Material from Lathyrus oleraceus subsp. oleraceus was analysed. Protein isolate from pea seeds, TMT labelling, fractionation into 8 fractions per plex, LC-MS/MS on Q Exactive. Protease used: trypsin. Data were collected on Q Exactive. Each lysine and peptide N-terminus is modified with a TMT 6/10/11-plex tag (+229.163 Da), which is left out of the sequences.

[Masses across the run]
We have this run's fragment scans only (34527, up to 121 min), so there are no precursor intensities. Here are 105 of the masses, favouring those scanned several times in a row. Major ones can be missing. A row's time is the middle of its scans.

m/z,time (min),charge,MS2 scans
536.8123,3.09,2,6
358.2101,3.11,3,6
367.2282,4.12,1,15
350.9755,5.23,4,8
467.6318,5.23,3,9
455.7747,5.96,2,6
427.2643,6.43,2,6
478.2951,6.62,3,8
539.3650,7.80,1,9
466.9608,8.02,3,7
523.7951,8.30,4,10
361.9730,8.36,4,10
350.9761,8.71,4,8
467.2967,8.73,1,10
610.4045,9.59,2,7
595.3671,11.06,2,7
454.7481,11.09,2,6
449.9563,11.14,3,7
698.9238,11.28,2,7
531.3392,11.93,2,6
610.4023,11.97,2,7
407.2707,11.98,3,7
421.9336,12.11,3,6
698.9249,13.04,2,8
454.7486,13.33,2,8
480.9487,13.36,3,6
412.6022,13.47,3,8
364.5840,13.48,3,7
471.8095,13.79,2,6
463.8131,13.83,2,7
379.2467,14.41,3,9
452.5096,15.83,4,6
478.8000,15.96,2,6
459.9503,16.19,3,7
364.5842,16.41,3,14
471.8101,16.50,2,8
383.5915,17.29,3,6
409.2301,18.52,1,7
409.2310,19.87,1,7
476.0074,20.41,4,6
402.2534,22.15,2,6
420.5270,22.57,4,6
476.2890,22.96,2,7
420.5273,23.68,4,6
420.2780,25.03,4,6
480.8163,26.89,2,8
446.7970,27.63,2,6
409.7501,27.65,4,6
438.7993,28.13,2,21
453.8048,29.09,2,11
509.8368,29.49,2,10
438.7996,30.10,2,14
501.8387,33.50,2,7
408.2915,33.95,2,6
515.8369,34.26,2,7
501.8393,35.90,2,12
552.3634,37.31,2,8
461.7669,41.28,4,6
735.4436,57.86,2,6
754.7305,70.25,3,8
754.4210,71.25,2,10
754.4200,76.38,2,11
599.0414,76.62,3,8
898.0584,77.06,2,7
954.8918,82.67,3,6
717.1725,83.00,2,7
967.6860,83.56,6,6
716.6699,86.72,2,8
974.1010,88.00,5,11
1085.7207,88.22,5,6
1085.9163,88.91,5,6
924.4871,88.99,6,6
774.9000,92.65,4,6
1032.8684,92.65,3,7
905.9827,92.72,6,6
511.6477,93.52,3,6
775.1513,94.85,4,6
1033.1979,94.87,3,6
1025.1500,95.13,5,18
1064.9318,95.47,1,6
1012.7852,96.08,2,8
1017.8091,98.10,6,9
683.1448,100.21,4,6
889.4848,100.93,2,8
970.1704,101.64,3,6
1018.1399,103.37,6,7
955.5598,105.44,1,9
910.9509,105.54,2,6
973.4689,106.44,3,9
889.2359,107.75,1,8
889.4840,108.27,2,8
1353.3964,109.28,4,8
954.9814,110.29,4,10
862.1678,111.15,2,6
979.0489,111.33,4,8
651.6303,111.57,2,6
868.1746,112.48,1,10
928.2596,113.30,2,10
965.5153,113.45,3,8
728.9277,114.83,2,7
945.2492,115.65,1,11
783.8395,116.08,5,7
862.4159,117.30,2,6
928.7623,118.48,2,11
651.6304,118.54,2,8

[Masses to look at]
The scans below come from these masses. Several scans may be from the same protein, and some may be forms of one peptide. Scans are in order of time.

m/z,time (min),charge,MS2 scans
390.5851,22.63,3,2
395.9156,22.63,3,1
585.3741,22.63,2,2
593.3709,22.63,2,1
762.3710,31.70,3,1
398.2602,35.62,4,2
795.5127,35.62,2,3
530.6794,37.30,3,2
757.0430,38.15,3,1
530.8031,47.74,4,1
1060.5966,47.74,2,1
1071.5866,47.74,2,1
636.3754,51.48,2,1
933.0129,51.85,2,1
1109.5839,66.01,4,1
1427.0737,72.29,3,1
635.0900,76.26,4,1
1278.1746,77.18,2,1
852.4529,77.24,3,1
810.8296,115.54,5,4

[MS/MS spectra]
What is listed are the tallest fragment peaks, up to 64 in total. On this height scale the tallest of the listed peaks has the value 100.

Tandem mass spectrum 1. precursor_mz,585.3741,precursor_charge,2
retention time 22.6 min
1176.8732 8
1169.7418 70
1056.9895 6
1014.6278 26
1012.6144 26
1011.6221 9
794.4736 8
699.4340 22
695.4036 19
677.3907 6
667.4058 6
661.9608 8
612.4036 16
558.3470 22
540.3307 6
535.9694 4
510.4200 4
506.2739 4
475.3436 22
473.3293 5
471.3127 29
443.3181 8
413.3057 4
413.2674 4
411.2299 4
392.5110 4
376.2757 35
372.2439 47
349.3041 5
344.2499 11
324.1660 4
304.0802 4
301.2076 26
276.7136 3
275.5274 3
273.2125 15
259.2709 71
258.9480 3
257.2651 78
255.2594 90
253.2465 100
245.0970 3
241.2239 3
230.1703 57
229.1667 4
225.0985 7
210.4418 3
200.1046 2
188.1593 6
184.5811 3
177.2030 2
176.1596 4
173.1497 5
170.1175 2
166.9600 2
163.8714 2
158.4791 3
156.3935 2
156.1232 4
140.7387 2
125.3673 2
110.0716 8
Candidates, best first:
- AAVSHVK - almost certain
Source protein: Cupin type-1 domain-containing protein (KIW84_061704, A0A9D4W4Y0)
What each peak is:
parent 1169.74
whole tag 230.17
b2 372.24
y1 376.28
b3 471.31
b1 301.21
b4 558.35
y2 475.34
y4 699.43
b5 695.40
y3 612.40
a1 273.21
a2 344.25
a3 443.32
Imm-H 110.07
b6 794.47
b5-H2O 677.39
a5 667.41
b4-H2O 540.33
int VSH 324.17

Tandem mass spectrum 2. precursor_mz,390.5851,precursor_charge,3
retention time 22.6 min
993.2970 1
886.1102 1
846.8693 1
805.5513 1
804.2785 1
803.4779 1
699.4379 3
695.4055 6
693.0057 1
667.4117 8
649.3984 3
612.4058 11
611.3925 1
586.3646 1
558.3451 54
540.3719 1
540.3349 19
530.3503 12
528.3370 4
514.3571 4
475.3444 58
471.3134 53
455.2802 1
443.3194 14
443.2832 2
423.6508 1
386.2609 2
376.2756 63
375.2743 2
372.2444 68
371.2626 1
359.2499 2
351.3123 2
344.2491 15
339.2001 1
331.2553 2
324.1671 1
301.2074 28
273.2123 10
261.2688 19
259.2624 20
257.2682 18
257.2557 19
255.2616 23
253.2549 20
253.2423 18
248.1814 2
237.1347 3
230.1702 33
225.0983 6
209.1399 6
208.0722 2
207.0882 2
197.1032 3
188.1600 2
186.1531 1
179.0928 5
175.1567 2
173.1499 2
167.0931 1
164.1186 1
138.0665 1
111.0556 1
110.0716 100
The same neutral mass as scan 1, in a different charge state and at about the same time. Shared peaks include scan 1's b2, b3, b4, b5, y1, y2, y3 and y4.
Candidates, best first:
- AAVSHVK - almost certain
Source protein: Cupin type-1 domain-containing protein (KIW84_061704, A0A9D4W4Y0)
What each peak is:
Imm-H 110.07
b2 372.24
y1 376.28
y2 475.34
b4 558.35
b3 471.31
whole tag 230.17
b1 301.21
b4-H2O 540.33
a2 344.25
a3 443.32
a4 530.35
y3 612.41
a1 273.21
a5 667.41
int SH 225.10
b5 695.41
int HV-CO 209.14
int HV 237.13
int SH-CO 197.10
y4 699.44
y1-NH3 359.25
int SH-H2O 207.09
b5-H2O^2+ 339.20
int VSH 324.17

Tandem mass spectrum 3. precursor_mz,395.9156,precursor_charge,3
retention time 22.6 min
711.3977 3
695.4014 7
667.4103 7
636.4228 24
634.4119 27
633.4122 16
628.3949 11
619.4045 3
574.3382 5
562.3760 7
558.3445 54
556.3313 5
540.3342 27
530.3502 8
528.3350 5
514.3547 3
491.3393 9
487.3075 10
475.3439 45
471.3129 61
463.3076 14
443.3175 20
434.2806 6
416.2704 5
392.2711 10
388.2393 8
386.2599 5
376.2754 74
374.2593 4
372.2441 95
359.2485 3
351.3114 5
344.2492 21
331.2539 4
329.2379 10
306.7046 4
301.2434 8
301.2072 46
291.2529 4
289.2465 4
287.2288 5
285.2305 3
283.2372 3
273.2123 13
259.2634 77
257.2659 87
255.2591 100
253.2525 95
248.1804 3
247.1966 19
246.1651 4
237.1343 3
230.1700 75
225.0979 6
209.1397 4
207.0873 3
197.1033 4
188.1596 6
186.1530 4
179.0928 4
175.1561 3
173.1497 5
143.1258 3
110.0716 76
Compared with scan 1, this peptide measures about 15.99 Da heavier. Recurring here: scan 1's b1, b2, b3, b4, y1 and y2. Shifted by that mass: scan 1's b5 to 711.40, y3 to 628.39.
Candidates, best first:
- AAVSH(+15.99)VK - more likely than not
Source protein: Cupin type-1 domain-containing protein (KIW84_061704, A0A9D4W4Y0), if the peptide is right
What each peak is:
b2 372.24
Imm-H 110.07
whole tag 230.17
y1 376.28
b3 471.31
b4 558.34
b1 301.21
y2 475.34
b4-H2O 540.33
a2 344.25
a3 443.32
a1 273.21
y3 628.39
a4 530.35
b5 711.40
y1-NH3 359.25

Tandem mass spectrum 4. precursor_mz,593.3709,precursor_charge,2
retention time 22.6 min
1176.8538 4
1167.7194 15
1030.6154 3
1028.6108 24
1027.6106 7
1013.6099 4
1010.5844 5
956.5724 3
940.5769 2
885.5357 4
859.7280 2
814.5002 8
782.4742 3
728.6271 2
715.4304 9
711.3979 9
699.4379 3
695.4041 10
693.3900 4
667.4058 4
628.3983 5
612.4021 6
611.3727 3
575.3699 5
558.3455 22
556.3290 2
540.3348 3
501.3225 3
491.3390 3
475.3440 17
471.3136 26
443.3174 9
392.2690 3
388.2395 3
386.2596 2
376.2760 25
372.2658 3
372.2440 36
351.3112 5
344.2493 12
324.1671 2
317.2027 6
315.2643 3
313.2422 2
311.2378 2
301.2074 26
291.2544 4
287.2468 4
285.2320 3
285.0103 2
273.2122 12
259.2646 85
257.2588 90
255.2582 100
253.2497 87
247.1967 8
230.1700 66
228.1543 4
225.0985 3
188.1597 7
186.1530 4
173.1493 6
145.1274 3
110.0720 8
Against scan 1, the neutral mass is about 15.99 Da heavier. Recurring here: scan 1's b1, b2, b3, b4, y1 and y2. Shifted by that mass: that scan's b5 to 711.40, y3 to 628.40, y4 to 715.43.
Candidates, best first:
- AAVSH(+15.99)VK - more likely than not
Source protein: Cupin type-1 domain-containing protein (KIW84_061704, A0A9D4W4Y0), if the peptide is right
What each peak is:
whole tag 230.17
b2 372.24
b1 301.21
b3 471.31
y1 376.28
b4 558.35
y2 475.34
a1 273.21
a2 344.25
b5 711.40
a3 443.32
y4 715.43
Imm-H 110.07
y5 814.50
y3 628.40
y6 885.54
b5-H2O 693.39
y3-NH3 611.37
b4-H2O 540.33

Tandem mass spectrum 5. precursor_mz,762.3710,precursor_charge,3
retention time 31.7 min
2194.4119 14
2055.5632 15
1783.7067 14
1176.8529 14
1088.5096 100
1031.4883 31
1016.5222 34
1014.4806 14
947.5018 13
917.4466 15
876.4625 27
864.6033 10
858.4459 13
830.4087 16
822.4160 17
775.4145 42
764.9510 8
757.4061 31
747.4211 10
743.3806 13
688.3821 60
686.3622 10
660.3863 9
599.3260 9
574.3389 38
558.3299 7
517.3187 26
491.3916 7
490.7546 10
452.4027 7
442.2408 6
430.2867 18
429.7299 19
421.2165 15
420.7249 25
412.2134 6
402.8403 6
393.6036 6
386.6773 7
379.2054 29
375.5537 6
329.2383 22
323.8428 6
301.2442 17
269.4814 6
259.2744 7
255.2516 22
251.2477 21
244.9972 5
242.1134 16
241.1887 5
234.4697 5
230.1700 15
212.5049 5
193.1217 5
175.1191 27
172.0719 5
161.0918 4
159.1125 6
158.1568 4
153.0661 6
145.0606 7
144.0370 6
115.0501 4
Candidates, best first:
- VTSGNSTASVGGGSSGSNNM(+15.99)LR - highly likely
Source protein: Protein transport protein Sec61 subunit beta (KIW84_057675, A0A9D4X6K0)
What each peak is:
y12-CH4SO 1088.51
b5 688.38
b6 775.41
b4 574.34
b9-H2O 1016.52
y11-CH4SO 1031.49
b6-H2O 757.41
b7 876.46
y1 175.12
b3 517.32
b1 329.24
b2 430.29
a1 301.24
y8-CH4SO 830.41
y9-CH4SO 917.45
whole tag 230.17
b8 947.50
b7-H2O 858.45
y7-CH4SO 743.38
y6-CH4SO 686.36
a6 747.42
y5-CH4SO 599.33
a5 660.39
int GGG 172.07

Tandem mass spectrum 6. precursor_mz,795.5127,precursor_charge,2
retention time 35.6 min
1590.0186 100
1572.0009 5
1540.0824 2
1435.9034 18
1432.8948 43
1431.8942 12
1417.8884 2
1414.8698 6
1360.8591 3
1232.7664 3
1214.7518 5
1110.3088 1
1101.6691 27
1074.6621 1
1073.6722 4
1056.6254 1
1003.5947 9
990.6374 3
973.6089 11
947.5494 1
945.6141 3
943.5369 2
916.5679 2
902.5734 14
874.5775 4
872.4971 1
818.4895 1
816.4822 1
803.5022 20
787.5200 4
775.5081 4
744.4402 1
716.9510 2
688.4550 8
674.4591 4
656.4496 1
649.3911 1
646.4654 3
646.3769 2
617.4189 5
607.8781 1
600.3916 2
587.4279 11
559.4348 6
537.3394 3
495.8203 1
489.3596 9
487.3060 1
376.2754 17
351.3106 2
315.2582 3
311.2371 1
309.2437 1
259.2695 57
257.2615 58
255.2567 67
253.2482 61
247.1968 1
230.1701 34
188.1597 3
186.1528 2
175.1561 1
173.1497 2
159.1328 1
Candidates, best first:
- KSEVAQIK - almost certain
Source protein: Cupin type-1 domain-containing protein (KIW84_061704, A0A9D4W4Y0)
What each peak is:
parent 1590.02
whole tag 230.17
b6 1101.67
b3 803.50
y1 376.28
b4 902.57
b1 587.43
b5 973.61
y7 1003.59
y2 489.36
y4 688.46
a1 559.43
b7 1214.75
y3 617.42
y5 787.52
a3 775.51
a6 1073.67
a4 874.58
b2 674.46
a5 945.61
a2 646.47
y3-NH3 600.39
y6 916.57
b5^2+ 487.31
b2-H2O 656.45
b7^2+ 607.88

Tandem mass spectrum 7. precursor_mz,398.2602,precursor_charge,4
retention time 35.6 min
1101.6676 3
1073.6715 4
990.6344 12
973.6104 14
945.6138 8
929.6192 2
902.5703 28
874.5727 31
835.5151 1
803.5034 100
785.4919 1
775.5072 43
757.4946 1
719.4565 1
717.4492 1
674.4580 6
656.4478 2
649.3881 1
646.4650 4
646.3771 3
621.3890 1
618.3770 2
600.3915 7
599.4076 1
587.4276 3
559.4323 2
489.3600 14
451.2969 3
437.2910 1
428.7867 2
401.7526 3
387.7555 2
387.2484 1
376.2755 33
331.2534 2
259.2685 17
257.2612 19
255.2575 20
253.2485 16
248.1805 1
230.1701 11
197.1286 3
The same neutral mass as scan 6, at another charge and at about the same time. The peaks in common include that scan's b1, b2, b3, b4, b5, b6, y1 and y2.
Candidates, best first:
- KSEVAQIK - almost certain
Source protein: Cupin type-1 domain-containing protein (KIW84_061704, A0A9D4W4Y0)
What each peak is:
b3 803.50
a3 775.51
y1 376.28
a4 874.57
b4 902.57
b5 973.61
y2 489.36
whole tag 230.17
a5 945.61
y3-NH3 600.39
b2 674.46
a2 646.47
a6 1073.67
b1 587.43
b6 1101.67
a1 559.43
b2-H2O 656.45
y3-H2O 599.41
b3-H2O 785.49

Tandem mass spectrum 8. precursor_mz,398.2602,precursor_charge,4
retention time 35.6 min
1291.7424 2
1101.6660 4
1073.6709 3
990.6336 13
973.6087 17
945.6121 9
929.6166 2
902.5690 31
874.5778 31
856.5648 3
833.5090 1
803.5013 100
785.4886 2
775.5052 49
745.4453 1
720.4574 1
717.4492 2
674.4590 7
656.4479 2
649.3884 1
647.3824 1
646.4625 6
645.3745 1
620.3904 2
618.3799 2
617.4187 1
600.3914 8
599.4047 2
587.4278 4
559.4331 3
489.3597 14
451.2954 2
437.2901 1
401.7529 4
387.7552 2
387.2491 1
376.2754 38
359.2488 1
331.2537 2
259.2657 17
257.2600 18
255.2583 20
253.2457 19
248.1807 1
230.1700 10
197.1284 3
Same precursor as scan 7 and at about the same time. The peaks in common include scan 7's b1, b2, b3, b4, b5, b6, y1 and y2.
Candidates, best first:
- KSEVAQIK - almost certain
Source protein: Cupin type-1 domain-containing protein (KIW84_061704, A0A9D4W4Y0)
What each peak is:
b3 803.50
a3 775.51
y1 376.28
a4 874.58
b4 902.57
b5 973.61
y2 489.36
whole tag 230.17
a5 945.61
y3-NH3 600.39
b2 674.46
a2 646.46
b1 587.43
b6 1101.67
a6 1073.67
a1 559.43
b3-H2O 785.49
y3-H2O 599.40
b2-H2O 656.45
y1-NH3 359.25
y3 617.42

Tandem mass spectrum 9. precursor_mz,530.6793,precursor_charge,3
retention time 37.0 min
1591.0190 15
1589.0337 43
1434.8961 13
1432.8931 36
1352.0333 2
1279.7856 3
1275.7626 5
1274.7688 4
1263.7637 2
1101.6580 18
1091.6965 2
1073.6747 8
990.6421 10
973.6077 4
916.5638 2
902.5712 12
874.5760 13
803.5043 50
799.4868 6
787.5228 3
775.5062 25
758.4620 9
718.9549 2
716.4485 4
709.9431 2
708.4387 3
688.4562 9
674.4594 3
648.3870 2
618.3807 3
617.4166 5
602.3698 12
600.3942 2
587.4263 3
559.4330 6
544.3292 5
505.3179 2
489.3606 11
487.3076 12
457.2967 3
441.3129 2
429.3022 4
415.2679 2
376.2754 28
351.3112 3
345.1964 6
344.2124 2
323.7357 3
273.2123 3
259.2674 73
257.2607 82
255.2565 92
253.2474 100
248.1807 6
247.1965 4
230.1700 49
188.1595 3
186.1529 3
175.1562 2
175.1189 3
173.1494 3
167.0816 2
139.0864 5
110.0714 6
The same neutral mass as scan 7, in a different charge state. The peaks in common include that scan's b1, b2, b3, b4, b5, b6, y1 and y2.
Candidates, best first:
- KSEVAQIK - almost certain
Source protein: Cupin type-1 domain-containing protein (KIW84_061704, A0A9D4W4Y0)
What each peak is:
b3 803.50
whole tag 230.17
y1 376.28
a3 775.51
b6 1101.66
a4 874.58
b4 902.57
b5^2+ 487.31
y2 489.36
y4 688.46
a6 1073.67
a1 559.43
y3 617.42
b5 973.61
b2 674.46
y5 787.52
b1 587.43
y3-NH3 600.39
y6 916.56

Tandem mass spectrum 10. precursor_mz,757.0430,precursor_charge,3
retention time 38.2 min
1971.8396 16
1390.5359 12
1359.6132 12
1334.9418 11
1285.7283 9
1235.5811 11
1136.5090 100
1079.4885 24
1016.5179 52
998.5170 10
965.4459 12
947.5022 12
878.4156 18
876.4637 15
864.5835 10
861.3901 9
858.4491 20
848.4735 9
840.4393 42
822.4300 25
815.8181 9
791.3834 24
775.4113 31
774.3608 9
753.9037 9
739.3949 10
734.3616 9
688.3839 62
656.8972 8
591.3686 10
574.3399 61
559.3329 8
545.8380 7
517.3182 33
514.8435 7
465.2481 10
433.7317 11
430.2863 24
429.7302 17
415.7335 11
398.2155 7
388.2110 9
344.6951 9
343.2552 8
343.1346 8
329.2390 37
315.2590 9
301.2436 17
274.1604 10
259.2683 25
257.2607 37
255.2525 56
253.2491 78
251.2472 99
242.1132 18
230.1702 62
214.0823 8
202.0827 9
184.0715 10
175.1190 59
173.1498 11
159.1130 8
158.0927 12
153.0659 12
Against scan 5, this peptide measures about 15.98 Da lighter. Shared peaks include scan 5's b2, b3, b4, b5, b6, b7, b8 and y1.
Candidates, best first:
- VTSGNSTASVGGGSSGSNNMLR - almost certain
Source protein: Protein transport protein Sec61 subunit beta (KIW84_057675, A0A9D4X6K0)
What each peak is:
y12 1136.51
b5 688.38
whole tag 230.17
b4 574.34
y1 175.12
b9-H2O 1016.52
b1 329.24
b3 517.32
b6 775.41
y11 1079.49
b2 430.29
y7 791.38
b7-H2O 858.45
y8 878.42
a1 301.24
b7 876.46
b8 947.50
y1-NH3 158.09
y9 965.45
y13 1235.58
int NS-H2O 184.07
y7-NH3 774.36
a7 848.47
y8-NH3 861.39
y6 734.36
int NS 202.08

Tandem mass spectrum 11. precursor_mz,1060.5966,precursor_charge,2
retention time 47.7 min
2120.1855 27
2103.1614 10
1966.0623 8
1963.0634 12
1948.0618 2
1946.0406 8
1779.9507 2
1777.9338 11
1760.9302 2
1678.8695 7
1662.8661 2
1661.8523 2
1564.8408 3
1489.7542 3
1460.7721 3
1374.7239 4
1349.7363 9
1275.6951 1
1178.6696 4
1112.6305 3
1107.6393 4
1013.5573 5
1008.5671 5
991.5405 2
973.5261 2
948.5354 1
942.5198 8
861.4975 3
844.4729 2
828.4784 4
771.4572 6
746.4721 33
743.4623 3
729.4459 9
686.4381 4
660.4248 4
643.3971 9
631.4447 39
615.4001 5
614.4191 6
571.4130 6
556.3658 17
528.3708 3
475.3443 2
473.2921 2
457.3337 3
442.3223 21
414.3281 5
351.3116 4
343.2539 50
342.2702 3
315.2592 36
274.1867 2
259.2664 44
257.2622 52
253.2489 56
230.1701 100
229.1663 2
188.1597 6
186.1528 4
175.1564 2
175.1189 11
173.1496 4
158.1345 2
Candidates, best first:
- IVNSQGNAVFDDKVR - almost certain
Source protein: Cupin type-1 domain-containing protein (KIW84_061704, A0A9D4W4Y0)
What each peak is:
whole tag 230.17
b1 343.25
y3 631.44
a1 315.26
y4 746.47
parent 2120.19
b2 442.32
b3 556.37
y1 175.12
y14 1777.93
b4 643.40
y4-NH3 729.45
y10 1349.74
b7 942.52
y13 1678.87
y3-NH3 614.42
b5 771.46
y6 1008.57
a4 615.40
b8 1013.56
a2 414.33
b11 1374.72
y7 1107.64
y8 1178.67
b6 828.48
y12 1564.84
b12 1489.75
a3 528.37
b9 1112.63
y11-NH3 1460.77
a5 743.46
int KV 457.33
y5 861.50
y13-NH3 iso1 1662.87
y5-NH3 844.47
y6-NH3 991.54
int DK 473.29
y13-NH3 1661.85
y2 274.19
y9-NH3 1275.70

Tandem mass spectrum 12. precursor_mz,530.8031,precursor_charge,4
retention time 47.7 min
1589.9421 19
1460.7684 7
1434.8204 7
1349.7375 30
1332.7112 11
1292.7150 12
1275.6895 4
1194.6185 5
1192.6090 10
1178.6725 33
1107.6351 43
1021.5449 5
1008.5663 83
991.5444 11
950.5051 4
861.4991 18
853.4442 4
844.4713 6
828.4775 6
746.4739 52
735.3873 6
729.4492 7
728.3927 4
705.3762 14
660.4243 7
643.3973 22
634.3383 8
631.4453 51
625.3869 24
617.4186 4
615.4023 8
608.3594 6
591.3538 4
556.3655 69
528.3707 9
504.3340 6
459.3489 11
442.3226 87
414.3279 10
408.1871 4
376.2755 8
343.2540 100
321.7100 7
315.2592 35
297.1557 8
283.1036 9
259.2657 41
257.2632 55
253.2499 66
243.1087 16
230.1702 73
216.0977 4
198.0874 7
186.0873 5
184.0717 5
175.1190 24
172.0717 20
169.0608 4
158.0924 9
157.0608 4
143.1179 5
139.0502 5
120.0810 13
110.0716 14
Same neutral mass as scan 11, at another charge and at about the same time. Recurring here: scan 11's y1, y3, y4, y5, y6, y7, y8 and y10.
Candidates, best first:
- IVNSQGNAVFDDKVR - almost certain
Source protein: Cupin type-1 domain-containing protein (KIW84_061704, A0A9D4W4Y0)
What each peak is:
b1 343.25
b2 442.32
y6 1008.57
whole tag 230.17
b3 556.37
y4 746.47
y3 631.45
y7 1107.64
a1 315.26
y8 1178.67
y10 1349.74
y1 175.12
b4-H2O 625.39
b4 643.40
int GN 172.07
y5 861.50
int GNA 243.11
Imm-F 120.08
y9 1292.72
y6-NH3 991.54
y10-NH3 1332.71
a2 414.33
a3 528.37
y1-NH3 158.09
a4 615.40
y4-NH3 729.45
int SQ-H2O 198.09
y11-NH3 1460.77
int FDDK 735.39
b6 828.48
y5-NH3 844.47
int QG 186.09
int SQ 216.10
y9-NH3 1275.69

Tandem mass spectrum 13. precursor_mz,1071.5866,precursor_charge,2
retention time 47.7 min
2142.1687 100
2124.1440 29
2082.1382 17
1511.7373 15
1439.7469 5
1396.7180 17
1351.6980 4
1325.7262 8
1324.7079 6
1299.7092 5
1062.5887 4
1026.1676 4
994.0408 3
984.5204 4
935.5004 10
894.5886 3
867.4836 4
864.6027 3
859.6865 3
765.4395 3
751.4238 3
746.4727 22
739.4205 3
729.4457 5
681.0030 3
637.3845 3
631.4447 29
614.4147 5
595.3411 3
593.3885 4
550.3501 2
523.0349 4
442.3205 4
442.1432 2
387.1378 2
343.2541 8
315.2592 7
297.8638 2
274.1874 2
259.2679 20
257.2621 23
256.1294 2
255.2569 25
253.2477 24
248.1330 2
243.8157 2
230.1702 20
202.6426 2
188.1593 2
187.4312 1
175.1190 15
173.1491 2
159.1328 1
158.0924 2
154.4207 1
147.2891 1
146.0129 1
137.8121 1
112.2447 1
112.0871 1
Candidates, best first:
- IVNSQGNAVFDDKVR plus a sodium ion in place of a proton (+21.982 Da), site not determined - about even
Source protein: Cupin type-1 domain-containing protein (KIW84_061704, A0A9D4W4Y0), if the peptide is right
What each peak is:
parent 2142.17
y3 631.44
y4 746.47
whole tag 230.17
y1 175.12
b12 1511.74
b1 343.25
a1 315.26
y4-NH3 729.45
y3-NH3 614.41
b2 442.32
parent-H2O^2+ 1062.59
y1-NH3 158.09
y2 274.19
Imm-R-NH3 112.09

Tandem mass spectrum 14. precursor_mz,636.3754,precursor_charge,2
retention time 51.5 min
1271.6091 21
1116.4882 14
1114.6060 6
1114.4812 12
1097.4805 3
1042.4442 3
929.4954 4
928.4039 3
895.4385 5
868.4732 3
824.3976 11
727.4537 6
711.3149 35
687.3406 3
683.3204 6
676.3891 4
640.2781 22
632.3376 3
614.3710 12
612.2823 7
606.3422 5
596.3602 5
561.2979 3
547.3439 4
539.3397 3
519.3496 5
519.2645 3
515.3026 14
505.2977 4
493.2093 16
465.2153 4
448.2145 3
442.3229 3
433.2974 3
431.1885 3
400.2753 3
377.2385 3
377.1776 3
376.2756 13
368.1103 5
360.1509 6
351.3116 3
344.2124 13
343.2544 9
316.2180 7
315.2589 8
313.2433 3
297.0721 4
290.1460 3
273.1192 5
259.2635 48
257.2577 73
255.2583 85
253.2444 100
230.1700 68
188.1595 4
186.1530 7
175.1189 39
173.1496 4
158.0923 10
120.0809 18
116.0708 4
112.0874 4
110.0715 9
Candidates, best first:
- LGFEGYK - highly likely
Source protein: Glutamate decarboxylase (KIW84_013454, A0A9D5BKE5)
What each peak is:
whole tag 230.17
Imm-F 120.08
y1 376.28
b1 343.25
a1 315.26
y3 596.36
a3 519.35
y6 929.50
b4 676.39
b3 547.34
y2 539.34
b2 400.28

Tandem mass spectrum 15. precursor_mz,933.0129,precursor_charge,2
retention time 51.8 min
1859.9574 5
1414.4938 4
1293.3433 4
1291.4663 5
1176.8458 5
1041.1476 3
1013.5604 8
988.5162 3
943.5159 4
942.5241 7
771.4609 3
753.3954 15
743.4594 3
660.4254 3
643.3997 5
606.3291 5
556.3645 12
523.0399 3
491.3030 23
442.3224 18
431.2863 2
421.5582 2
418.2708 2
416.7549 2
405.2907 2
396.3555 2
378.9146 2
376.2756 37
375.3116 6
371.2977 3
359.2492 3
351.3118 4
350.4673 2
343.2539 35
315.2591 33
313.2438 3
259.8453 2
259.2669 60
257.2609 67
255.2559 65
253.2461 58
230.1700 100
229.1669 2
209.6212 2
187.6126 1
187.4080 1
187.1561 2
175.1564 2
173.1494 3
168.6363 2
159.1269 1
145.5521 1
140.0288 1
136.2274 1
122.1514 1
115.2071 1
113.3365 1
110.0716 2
Compared with scan 11, the neutral mass is about 255.17 Da lighter. Shared peaks include scan 11's b1, b2, b3, b4, b5, b7 and b8. Shifted by that mass: that scan's y3 to 376.28 (y1 here), y4 to 491.30 (y2 here), y5 to 606.33 (y3 here), y6 to 753.40 (y4 here).
Candidates, best first:
- IVNSQGNAVFDDK - almost certain
Source protein: Cupin type-1 domain-containing protein (KIW84_061704, A0A9D4W4Y0)
What each peak is:
whole tag 230.17
y1 376.28
b1 343.25
a1 315.26
y2 491.30
b2 442.32
y4 753.40
b3 556.36
b8 1013.56
b7 942.52
y3 606.33
b4 643.40
b5 771.46
a5 743.46
y1-NH3 359.25

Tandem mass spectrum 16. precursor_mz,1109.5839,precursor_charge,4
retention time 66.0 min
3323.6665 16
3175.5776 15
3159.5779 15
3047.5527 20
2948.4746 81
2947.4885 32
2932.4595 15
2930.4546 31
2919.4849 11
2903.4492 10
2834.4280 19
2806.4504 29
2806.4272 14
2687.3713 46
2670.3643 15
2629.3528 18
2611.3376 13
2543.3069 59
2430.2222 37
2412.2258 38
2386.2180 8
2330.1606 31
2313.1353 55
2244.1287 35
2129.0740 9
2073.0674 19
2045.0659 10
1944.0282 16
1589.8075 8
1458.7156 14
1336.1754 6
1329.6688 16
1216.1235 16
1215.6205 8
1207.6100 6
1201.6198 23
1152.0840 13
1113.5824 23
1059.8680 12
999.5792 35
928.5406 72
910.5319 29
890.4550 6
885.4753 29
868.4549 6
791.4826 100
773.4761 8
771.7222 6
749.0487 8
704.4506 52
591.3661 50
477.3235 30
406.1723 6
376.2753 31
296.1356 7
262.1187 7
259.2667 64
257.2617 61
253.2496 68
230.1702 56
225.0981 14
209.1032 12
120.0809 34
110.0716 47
Candidates, best first:
- RGGQQEVESEEQKEGNSVLSGFNVEFLAHSLNTK - almost certain
Source protein: Cupin type-1 domain-containing protein (KIW84_061704, A0A9D4W4Y0)
What each peak is:
y5 791.48
b23 2948.47
y6 928.54
b19 2543.31
whole tag 230.17
b17-H2O 2313.14
y4 704.45
y3 591.37
Imm-H 110.07
b21 2687.37
b18-H2O 2412.23
b18 2430.22
y7 999.58
b16 2244.13
Imm-F 120.08
y1 376.28
b23-H2O 2930.45
y2 477.32
y6-H2O 910.53
b6 885.48
b8 1113.58
b24 3047.55
b22 2834.43
b14 2073.07
b13 1944.03
b10 1329.67
b26 3323.67
b18^2+ iso1 1216.12
b21-NH3 2670.36
b25-NH3 3159.58
int HS 225.10
b11 1458.72
a22 2806.43
int AH 209.10
a14 2045.07
b18^2+ 1215.62
y5-H2O 773.48
int AHS 296.14
int FN 262.12
int SGFN 406.17
b6-NH3 868.45

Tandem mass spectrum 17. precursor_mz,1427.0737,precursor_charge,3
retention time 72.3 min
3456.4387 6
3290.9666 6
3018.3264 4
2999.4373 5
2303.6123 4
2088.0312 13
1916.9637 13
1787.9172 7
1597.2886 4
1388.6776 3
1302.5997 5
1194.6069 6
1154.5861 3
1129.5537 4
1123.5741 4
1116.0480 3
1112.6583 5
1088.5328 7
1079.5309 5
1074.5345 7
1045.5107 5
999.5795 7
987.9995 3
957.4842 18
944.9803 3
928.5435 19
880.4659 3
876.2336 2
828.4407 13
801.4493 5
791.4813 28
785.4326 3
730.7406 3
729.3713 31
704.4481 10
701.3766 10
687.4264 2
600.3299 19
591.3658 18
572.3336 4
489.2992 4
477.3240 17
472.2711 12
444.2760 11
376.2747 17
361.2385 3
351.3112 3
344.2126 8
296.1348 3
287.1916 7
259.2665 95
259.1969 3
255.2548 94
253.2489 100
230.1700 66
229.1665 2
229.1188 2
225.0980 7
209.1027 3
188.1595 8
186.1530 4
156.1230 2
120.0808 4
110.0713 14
Compared with scan 16, this peptide measures about 156.11 Da lighter. The peaks in common include scan 16's y1, y2, y3, y4, y5, y6 and y7. Moved by the same mass: scan 16's b6 to 729.37 (b5 here), b8 to 957.48 (b7 here), b11 to 1302.60 (b10 here), b13 to 1787.92 (b12 here), b14 to 1916.96 (b13 here).
Candidates, best first:
- GGQQEVESEEQKEGNSVLSGFNVEFLAHSLNTK - almost certain
Source protein: Cupin type-1 domain-containing protein (KIW84_061704, A0A9D4W4Y0)
What each peak is:
whole tag 230.17
b5 729.37
y5 791.48
b4 600.33
y6 928.54
y3 591.37
b7 957.48
y1 376.27
y2 477.32
Imm-H 110.07
b13 1916.96
b15 2088.03
b6 828.44
b3 472.27
a3 444.28
y4 704.45
a5 701.38
b2 344.21
b12 1787.92
b1 287.19
y7 999.58
b10 1302.60
y12^2+ 801.45
y8 1112.66
a4 572.33
Imm-F 120.08
a1 259.20
int AHS 296.13
y4-NH3 687.43

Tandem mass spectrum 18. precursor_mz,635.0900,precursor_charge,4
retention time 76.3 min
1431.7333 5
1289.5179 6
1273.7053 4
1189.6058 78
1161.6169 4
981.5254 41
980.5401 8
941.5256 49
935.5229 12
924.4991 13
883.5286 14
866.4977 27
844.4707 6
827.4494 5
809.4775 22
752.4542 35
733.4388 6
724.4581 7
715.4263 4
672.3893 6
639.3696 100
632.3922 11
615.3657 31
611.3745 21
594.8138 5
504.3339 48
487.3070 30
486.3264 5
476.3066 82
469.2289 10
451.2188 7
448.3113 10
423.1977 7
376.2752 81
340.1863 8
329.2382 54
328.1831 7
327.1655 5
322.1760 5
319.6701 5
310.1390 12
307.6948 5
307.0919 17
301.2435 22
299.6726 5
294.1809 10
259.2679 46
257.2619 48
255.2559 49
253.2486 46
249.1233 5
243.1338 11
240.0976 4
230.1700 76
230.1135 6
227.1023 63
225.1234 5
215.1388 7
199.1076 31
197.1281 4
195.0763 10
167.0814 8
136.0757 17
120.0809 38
Candidates, best first:
- VFYLGGNPEIEFPETQE(-18.01)K - more likely than not
- VFYLGGNPEIEFPET(-18.01)QEK - less likely
Positional isomers that this scan does not fully resolve.
Source protein: Cupin type-1 domain-containing protein (KIW84_061704, A0A9D4W4Y0)
What each peak is, taking the likeliest candidate:
b3 639.37
b2 476.31
y1 376.28
b9-NH3 1189.61
whole tag 230.17
int PE 227.10
b1 329.24
Imm-F 120.08
b4 752.45
int PE-CO 199.11
y3 615.37
y2 487.31
b6 866.50
b5 809.48
a1 301.24
a3 611.37
Imm-Y 136.08
y6-H2O 924.50
int EI 243.13
int PEIE 469.23
a2 448.31
b7 980.54
int PEI 340.19
int EI-CO 215.14
a4 724.46
int TQ 230.11
y3-NH3^2+ 299.67
int PEI-H2O 322.18
int EI-H2O 225.12
y5-H2O 827.45
b11-NH3 1431.73
int QE(-18.01) 240.10

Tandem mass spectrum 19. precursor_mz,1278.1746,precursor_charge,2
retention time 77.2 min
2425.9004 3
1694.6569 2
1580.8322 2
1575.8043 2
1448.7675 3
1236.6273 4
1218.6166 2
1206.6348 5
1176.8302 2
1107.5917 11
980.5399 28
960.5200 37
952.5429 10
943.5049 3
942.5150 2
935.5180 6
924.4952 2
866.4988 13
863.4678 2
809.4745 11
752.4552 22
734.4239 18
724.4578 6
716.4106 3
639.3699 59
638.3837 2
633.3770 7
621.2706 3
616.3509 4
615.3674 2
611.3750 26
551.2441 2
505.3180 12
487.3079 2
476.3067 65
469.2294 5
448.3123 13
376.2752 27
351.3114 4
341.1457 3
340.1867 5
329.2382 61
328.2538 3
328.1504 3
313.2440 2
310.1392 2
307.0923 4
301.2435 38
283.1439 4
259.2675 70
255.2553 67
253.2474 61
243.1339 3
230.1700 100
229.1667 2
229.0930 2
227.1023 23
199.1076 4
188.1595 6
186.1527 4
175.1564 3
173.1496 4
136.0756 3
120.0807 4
Candidates, best first:
- VFYLGGNPEIEFPETQEK - almost certain
Source protein: Cupin type-1 domain-containing protein (KIW84_061704, A0A9D4W4Y0)
What each peak is:
whole tag 230.17
b2 476.31
b1 329.24
b3 639.37
a1 301.24
y6 960.52
b7 980.54
y1 376.28
a3 611.38
int PE 227.10
b4 752.46
y4 734.42
b6 866.50
a2 448.31
y2 505.32
y7 1107.59
b5 809.47
a7 952.54
y3 633.38
a4 724.46
int PEIE 469.23
int PEI 340.19
b9 1206.63
int PE-CO 199.11
y3-NH3 616.35
Imm-F 120.08
y8 1236.63
int PET 328.15
Imm-Y 136.08
y4-H2O 716.41
int EI 243.13
int NPE 341.15
b11 1448.77
y5 863.47
y11 1575.80
int GGN 229.09
y3-H2O 615.37
y8-H2O 1218.62
int PET-H2O 310.14
y6-H2O 942.52
y2-H2O 487.31

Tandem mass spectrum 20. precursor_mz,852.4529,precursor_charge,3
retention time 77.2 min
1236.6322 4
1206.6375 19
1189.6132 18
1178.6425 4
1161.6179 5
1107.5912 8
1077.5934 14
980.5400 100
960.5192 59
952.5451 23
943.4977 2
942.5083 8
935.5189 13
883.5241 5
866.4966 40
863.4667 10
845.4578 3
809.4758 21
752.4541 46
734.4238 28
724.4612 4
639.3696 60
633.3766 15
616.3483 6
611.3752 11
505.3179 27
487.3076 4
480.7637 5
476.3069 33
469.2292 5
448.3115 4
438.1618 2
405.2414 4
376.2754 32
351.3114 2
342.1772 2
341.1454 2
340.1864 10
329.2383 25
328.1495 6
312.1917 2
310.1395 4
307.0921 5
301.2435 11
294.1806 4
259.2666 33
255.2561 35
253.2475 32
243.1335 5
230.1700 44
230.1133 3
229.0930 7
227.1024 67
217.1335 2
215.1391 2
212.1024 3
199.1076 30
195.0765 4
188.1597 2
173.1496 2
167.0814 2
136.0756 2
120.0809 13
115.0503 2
The same neutral mass as scan 19, in a different charge state and at about the same time. Recurring here: scan 19's y1, y2, y3, y4, y5, y6, y7 and y8.
Candidates, best first:
- VFYLGGNPEIEFPETQEK - almost certain
Source protein: Cupin type-1 domain-containing protein (KIW84_061704, A0A9D4W4Y0)
What each peak is:
b7 980.54
int PE 227.10
b3 639.37
y6 960.52
b4 752.45
whole tag 230.17
b6 866.50
b2 476.31
y1 376.28
int PE-CO 199.11
y4 734.42
y2 505.32
b1 329.24
a7 952.55
b5 809.48
b9 1206.64
b9-NH3 1189.61
y3 633.38
b8 1077.59
Imm-F 120.08
a1 301.24
a3 611.38
int PEI 340.19
y5 863.47
y7 1107.59
y6-H2O 942.51
int GGN 229.09
y3-NH3 616.35
int PET 328.15
int PEIE 469.23
y6^2+ 480.76
int EI 243.13
a4 724.46
a9 1178.64
y8 1236.63
int PET-H2O 310.14
a2 448.31
y2-H2O 487.31
int TQ 230.11
int NP 212.10
y5-H2O 845.46
int LGGN 342.18
int NPE 341.15
Imm-Y 136.08
y6-NH3 943.50
int GG 115.05
int EI-CO 215.14

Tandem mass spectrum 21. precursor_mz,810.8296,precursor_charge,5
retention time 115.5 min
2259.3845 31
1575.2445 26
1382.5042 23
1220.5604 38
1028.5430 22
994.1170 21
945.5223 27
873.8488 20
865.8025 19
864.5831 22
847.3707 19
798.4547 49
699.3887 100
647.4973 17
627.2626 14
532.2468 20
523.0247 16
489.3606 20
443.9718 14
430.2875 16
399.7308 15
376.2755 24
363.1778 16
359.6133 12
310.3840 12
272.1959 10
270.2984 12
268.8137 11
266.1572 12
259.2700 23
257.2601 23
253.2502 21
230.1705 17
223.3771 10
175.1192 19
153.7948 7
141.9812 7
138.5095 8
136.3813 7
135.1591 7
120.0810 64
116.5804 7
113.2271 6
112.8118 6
Candidates, best first: unknown

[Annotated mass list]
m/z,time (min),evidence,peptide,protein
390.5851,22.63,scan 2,AAVSHVK,Cupin type-1 domain-containing protein (A0A9D4W4Y0)
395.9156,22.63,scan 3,AAVSH(+15.99)VK (uncertain),"Cupin type-1 domain-containing protein (A0A9D4W4Y0), if the peptide is right"
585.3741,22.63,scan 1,AAVSHVK,Cupin type-1 domain-containing protein (A0A9D4W4Y0)
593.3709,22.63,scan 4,AAVSH(+15.99)VK (uncertain),"Cupin type-1 domain-containing protein (A0A9D4W4Y0), if the peptide is right"
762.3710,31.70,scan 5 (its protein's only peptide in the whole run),VTSGNSTASVGGGSSGSNNM(+15.99)LR,Protein transport protein Sec61 subunit beta (A0A9D4X6K0) (rests on one peptide)
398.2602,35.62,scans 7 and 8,KSEVAQIK,Cupin type-1 domain-containing protein (A0A9D4W4Y0)
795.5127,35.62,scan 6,KSEVAQIK,Cupin type-1 domain-containing protein (A0A9D4W4Y0)
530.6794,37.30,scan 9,KSEVAQIK,Cupin type-1 domain-containing protein (A0A9D4W4Y0)
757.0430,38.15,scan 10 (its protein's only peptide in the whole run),VTSGNSTASVGGGSSGSNNMLR,Protein transport protein Sec61 subunit beta (A0A9D4X6K0) (rests on one peptide)
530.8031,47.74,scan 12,IVNSQGNAVFDDKVR,Cupin type-1 domain-containing protein (A0A9D4W4Y0)
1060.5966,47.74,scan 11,IVNSQGNAVFDDKVR,Cupin type-1 domain-containing protein (A0A9D4W4Y0)
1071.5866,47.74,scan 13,IVNSQGNAVFDDKVR with a sodium ion in place of a proton (+21.982 Da) (unlocalised) (only a guess),"Cupin type-1 domain-containing protein (A0A9D4W4Y0), if the peptide is right"
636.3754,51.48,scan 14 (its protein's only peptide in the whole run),LGFEGYK,Glutamate decarboxylase (A0A9D5BKE5) (rests on one peptide)
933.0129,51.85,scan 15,IVNSQGNAVFDDK,Cupin type-1 domain-containing protein (A0A9D4W4Y0)
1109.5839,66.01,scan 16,RGGQQEVESEEQKEGNSVLSGFNVEFLAHSLNTK,Cupin type-1 domain-containing protein (A0A9D4W4Y0)
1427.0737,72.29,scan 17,GGQQEVESEEQKEGNSVLSGFNVEFLAHSLNTK,Cupin type-1 domain-containing protein (A0A9D4W4Y0)
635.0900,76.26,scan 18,VFYLGGNPEIEFPETQE(-18.01)K (site uncertain),Cupin type-1 domain-containing protein (A0A9D4W4Y0)
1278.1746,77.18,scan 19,VFYLGGNPEIEFPETQEK,Cupin type-1 domain-containing protein (A0A9D4W4Y0)
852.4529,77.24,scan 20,VFYLGGNPEIEFPETQEK,Cupin type-1 domain-containing protein (A0A9D4W4Y0)
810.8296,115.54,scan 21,no label,-

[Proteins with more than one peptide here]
- Scans 1, 2, 6, 7, 8, 9, 11, 12, 15, 16, 17, 18, 19 and 20: 7 peptides of Cupin type-1 domain-containing protein (KIW84_061704, A0A9D4W4Y0). These scans cover residues 186-203, 219-252, 478-492, 526-532 and 551-558 of its 572 residues. Scans 3, 4 and 13 may belong here too.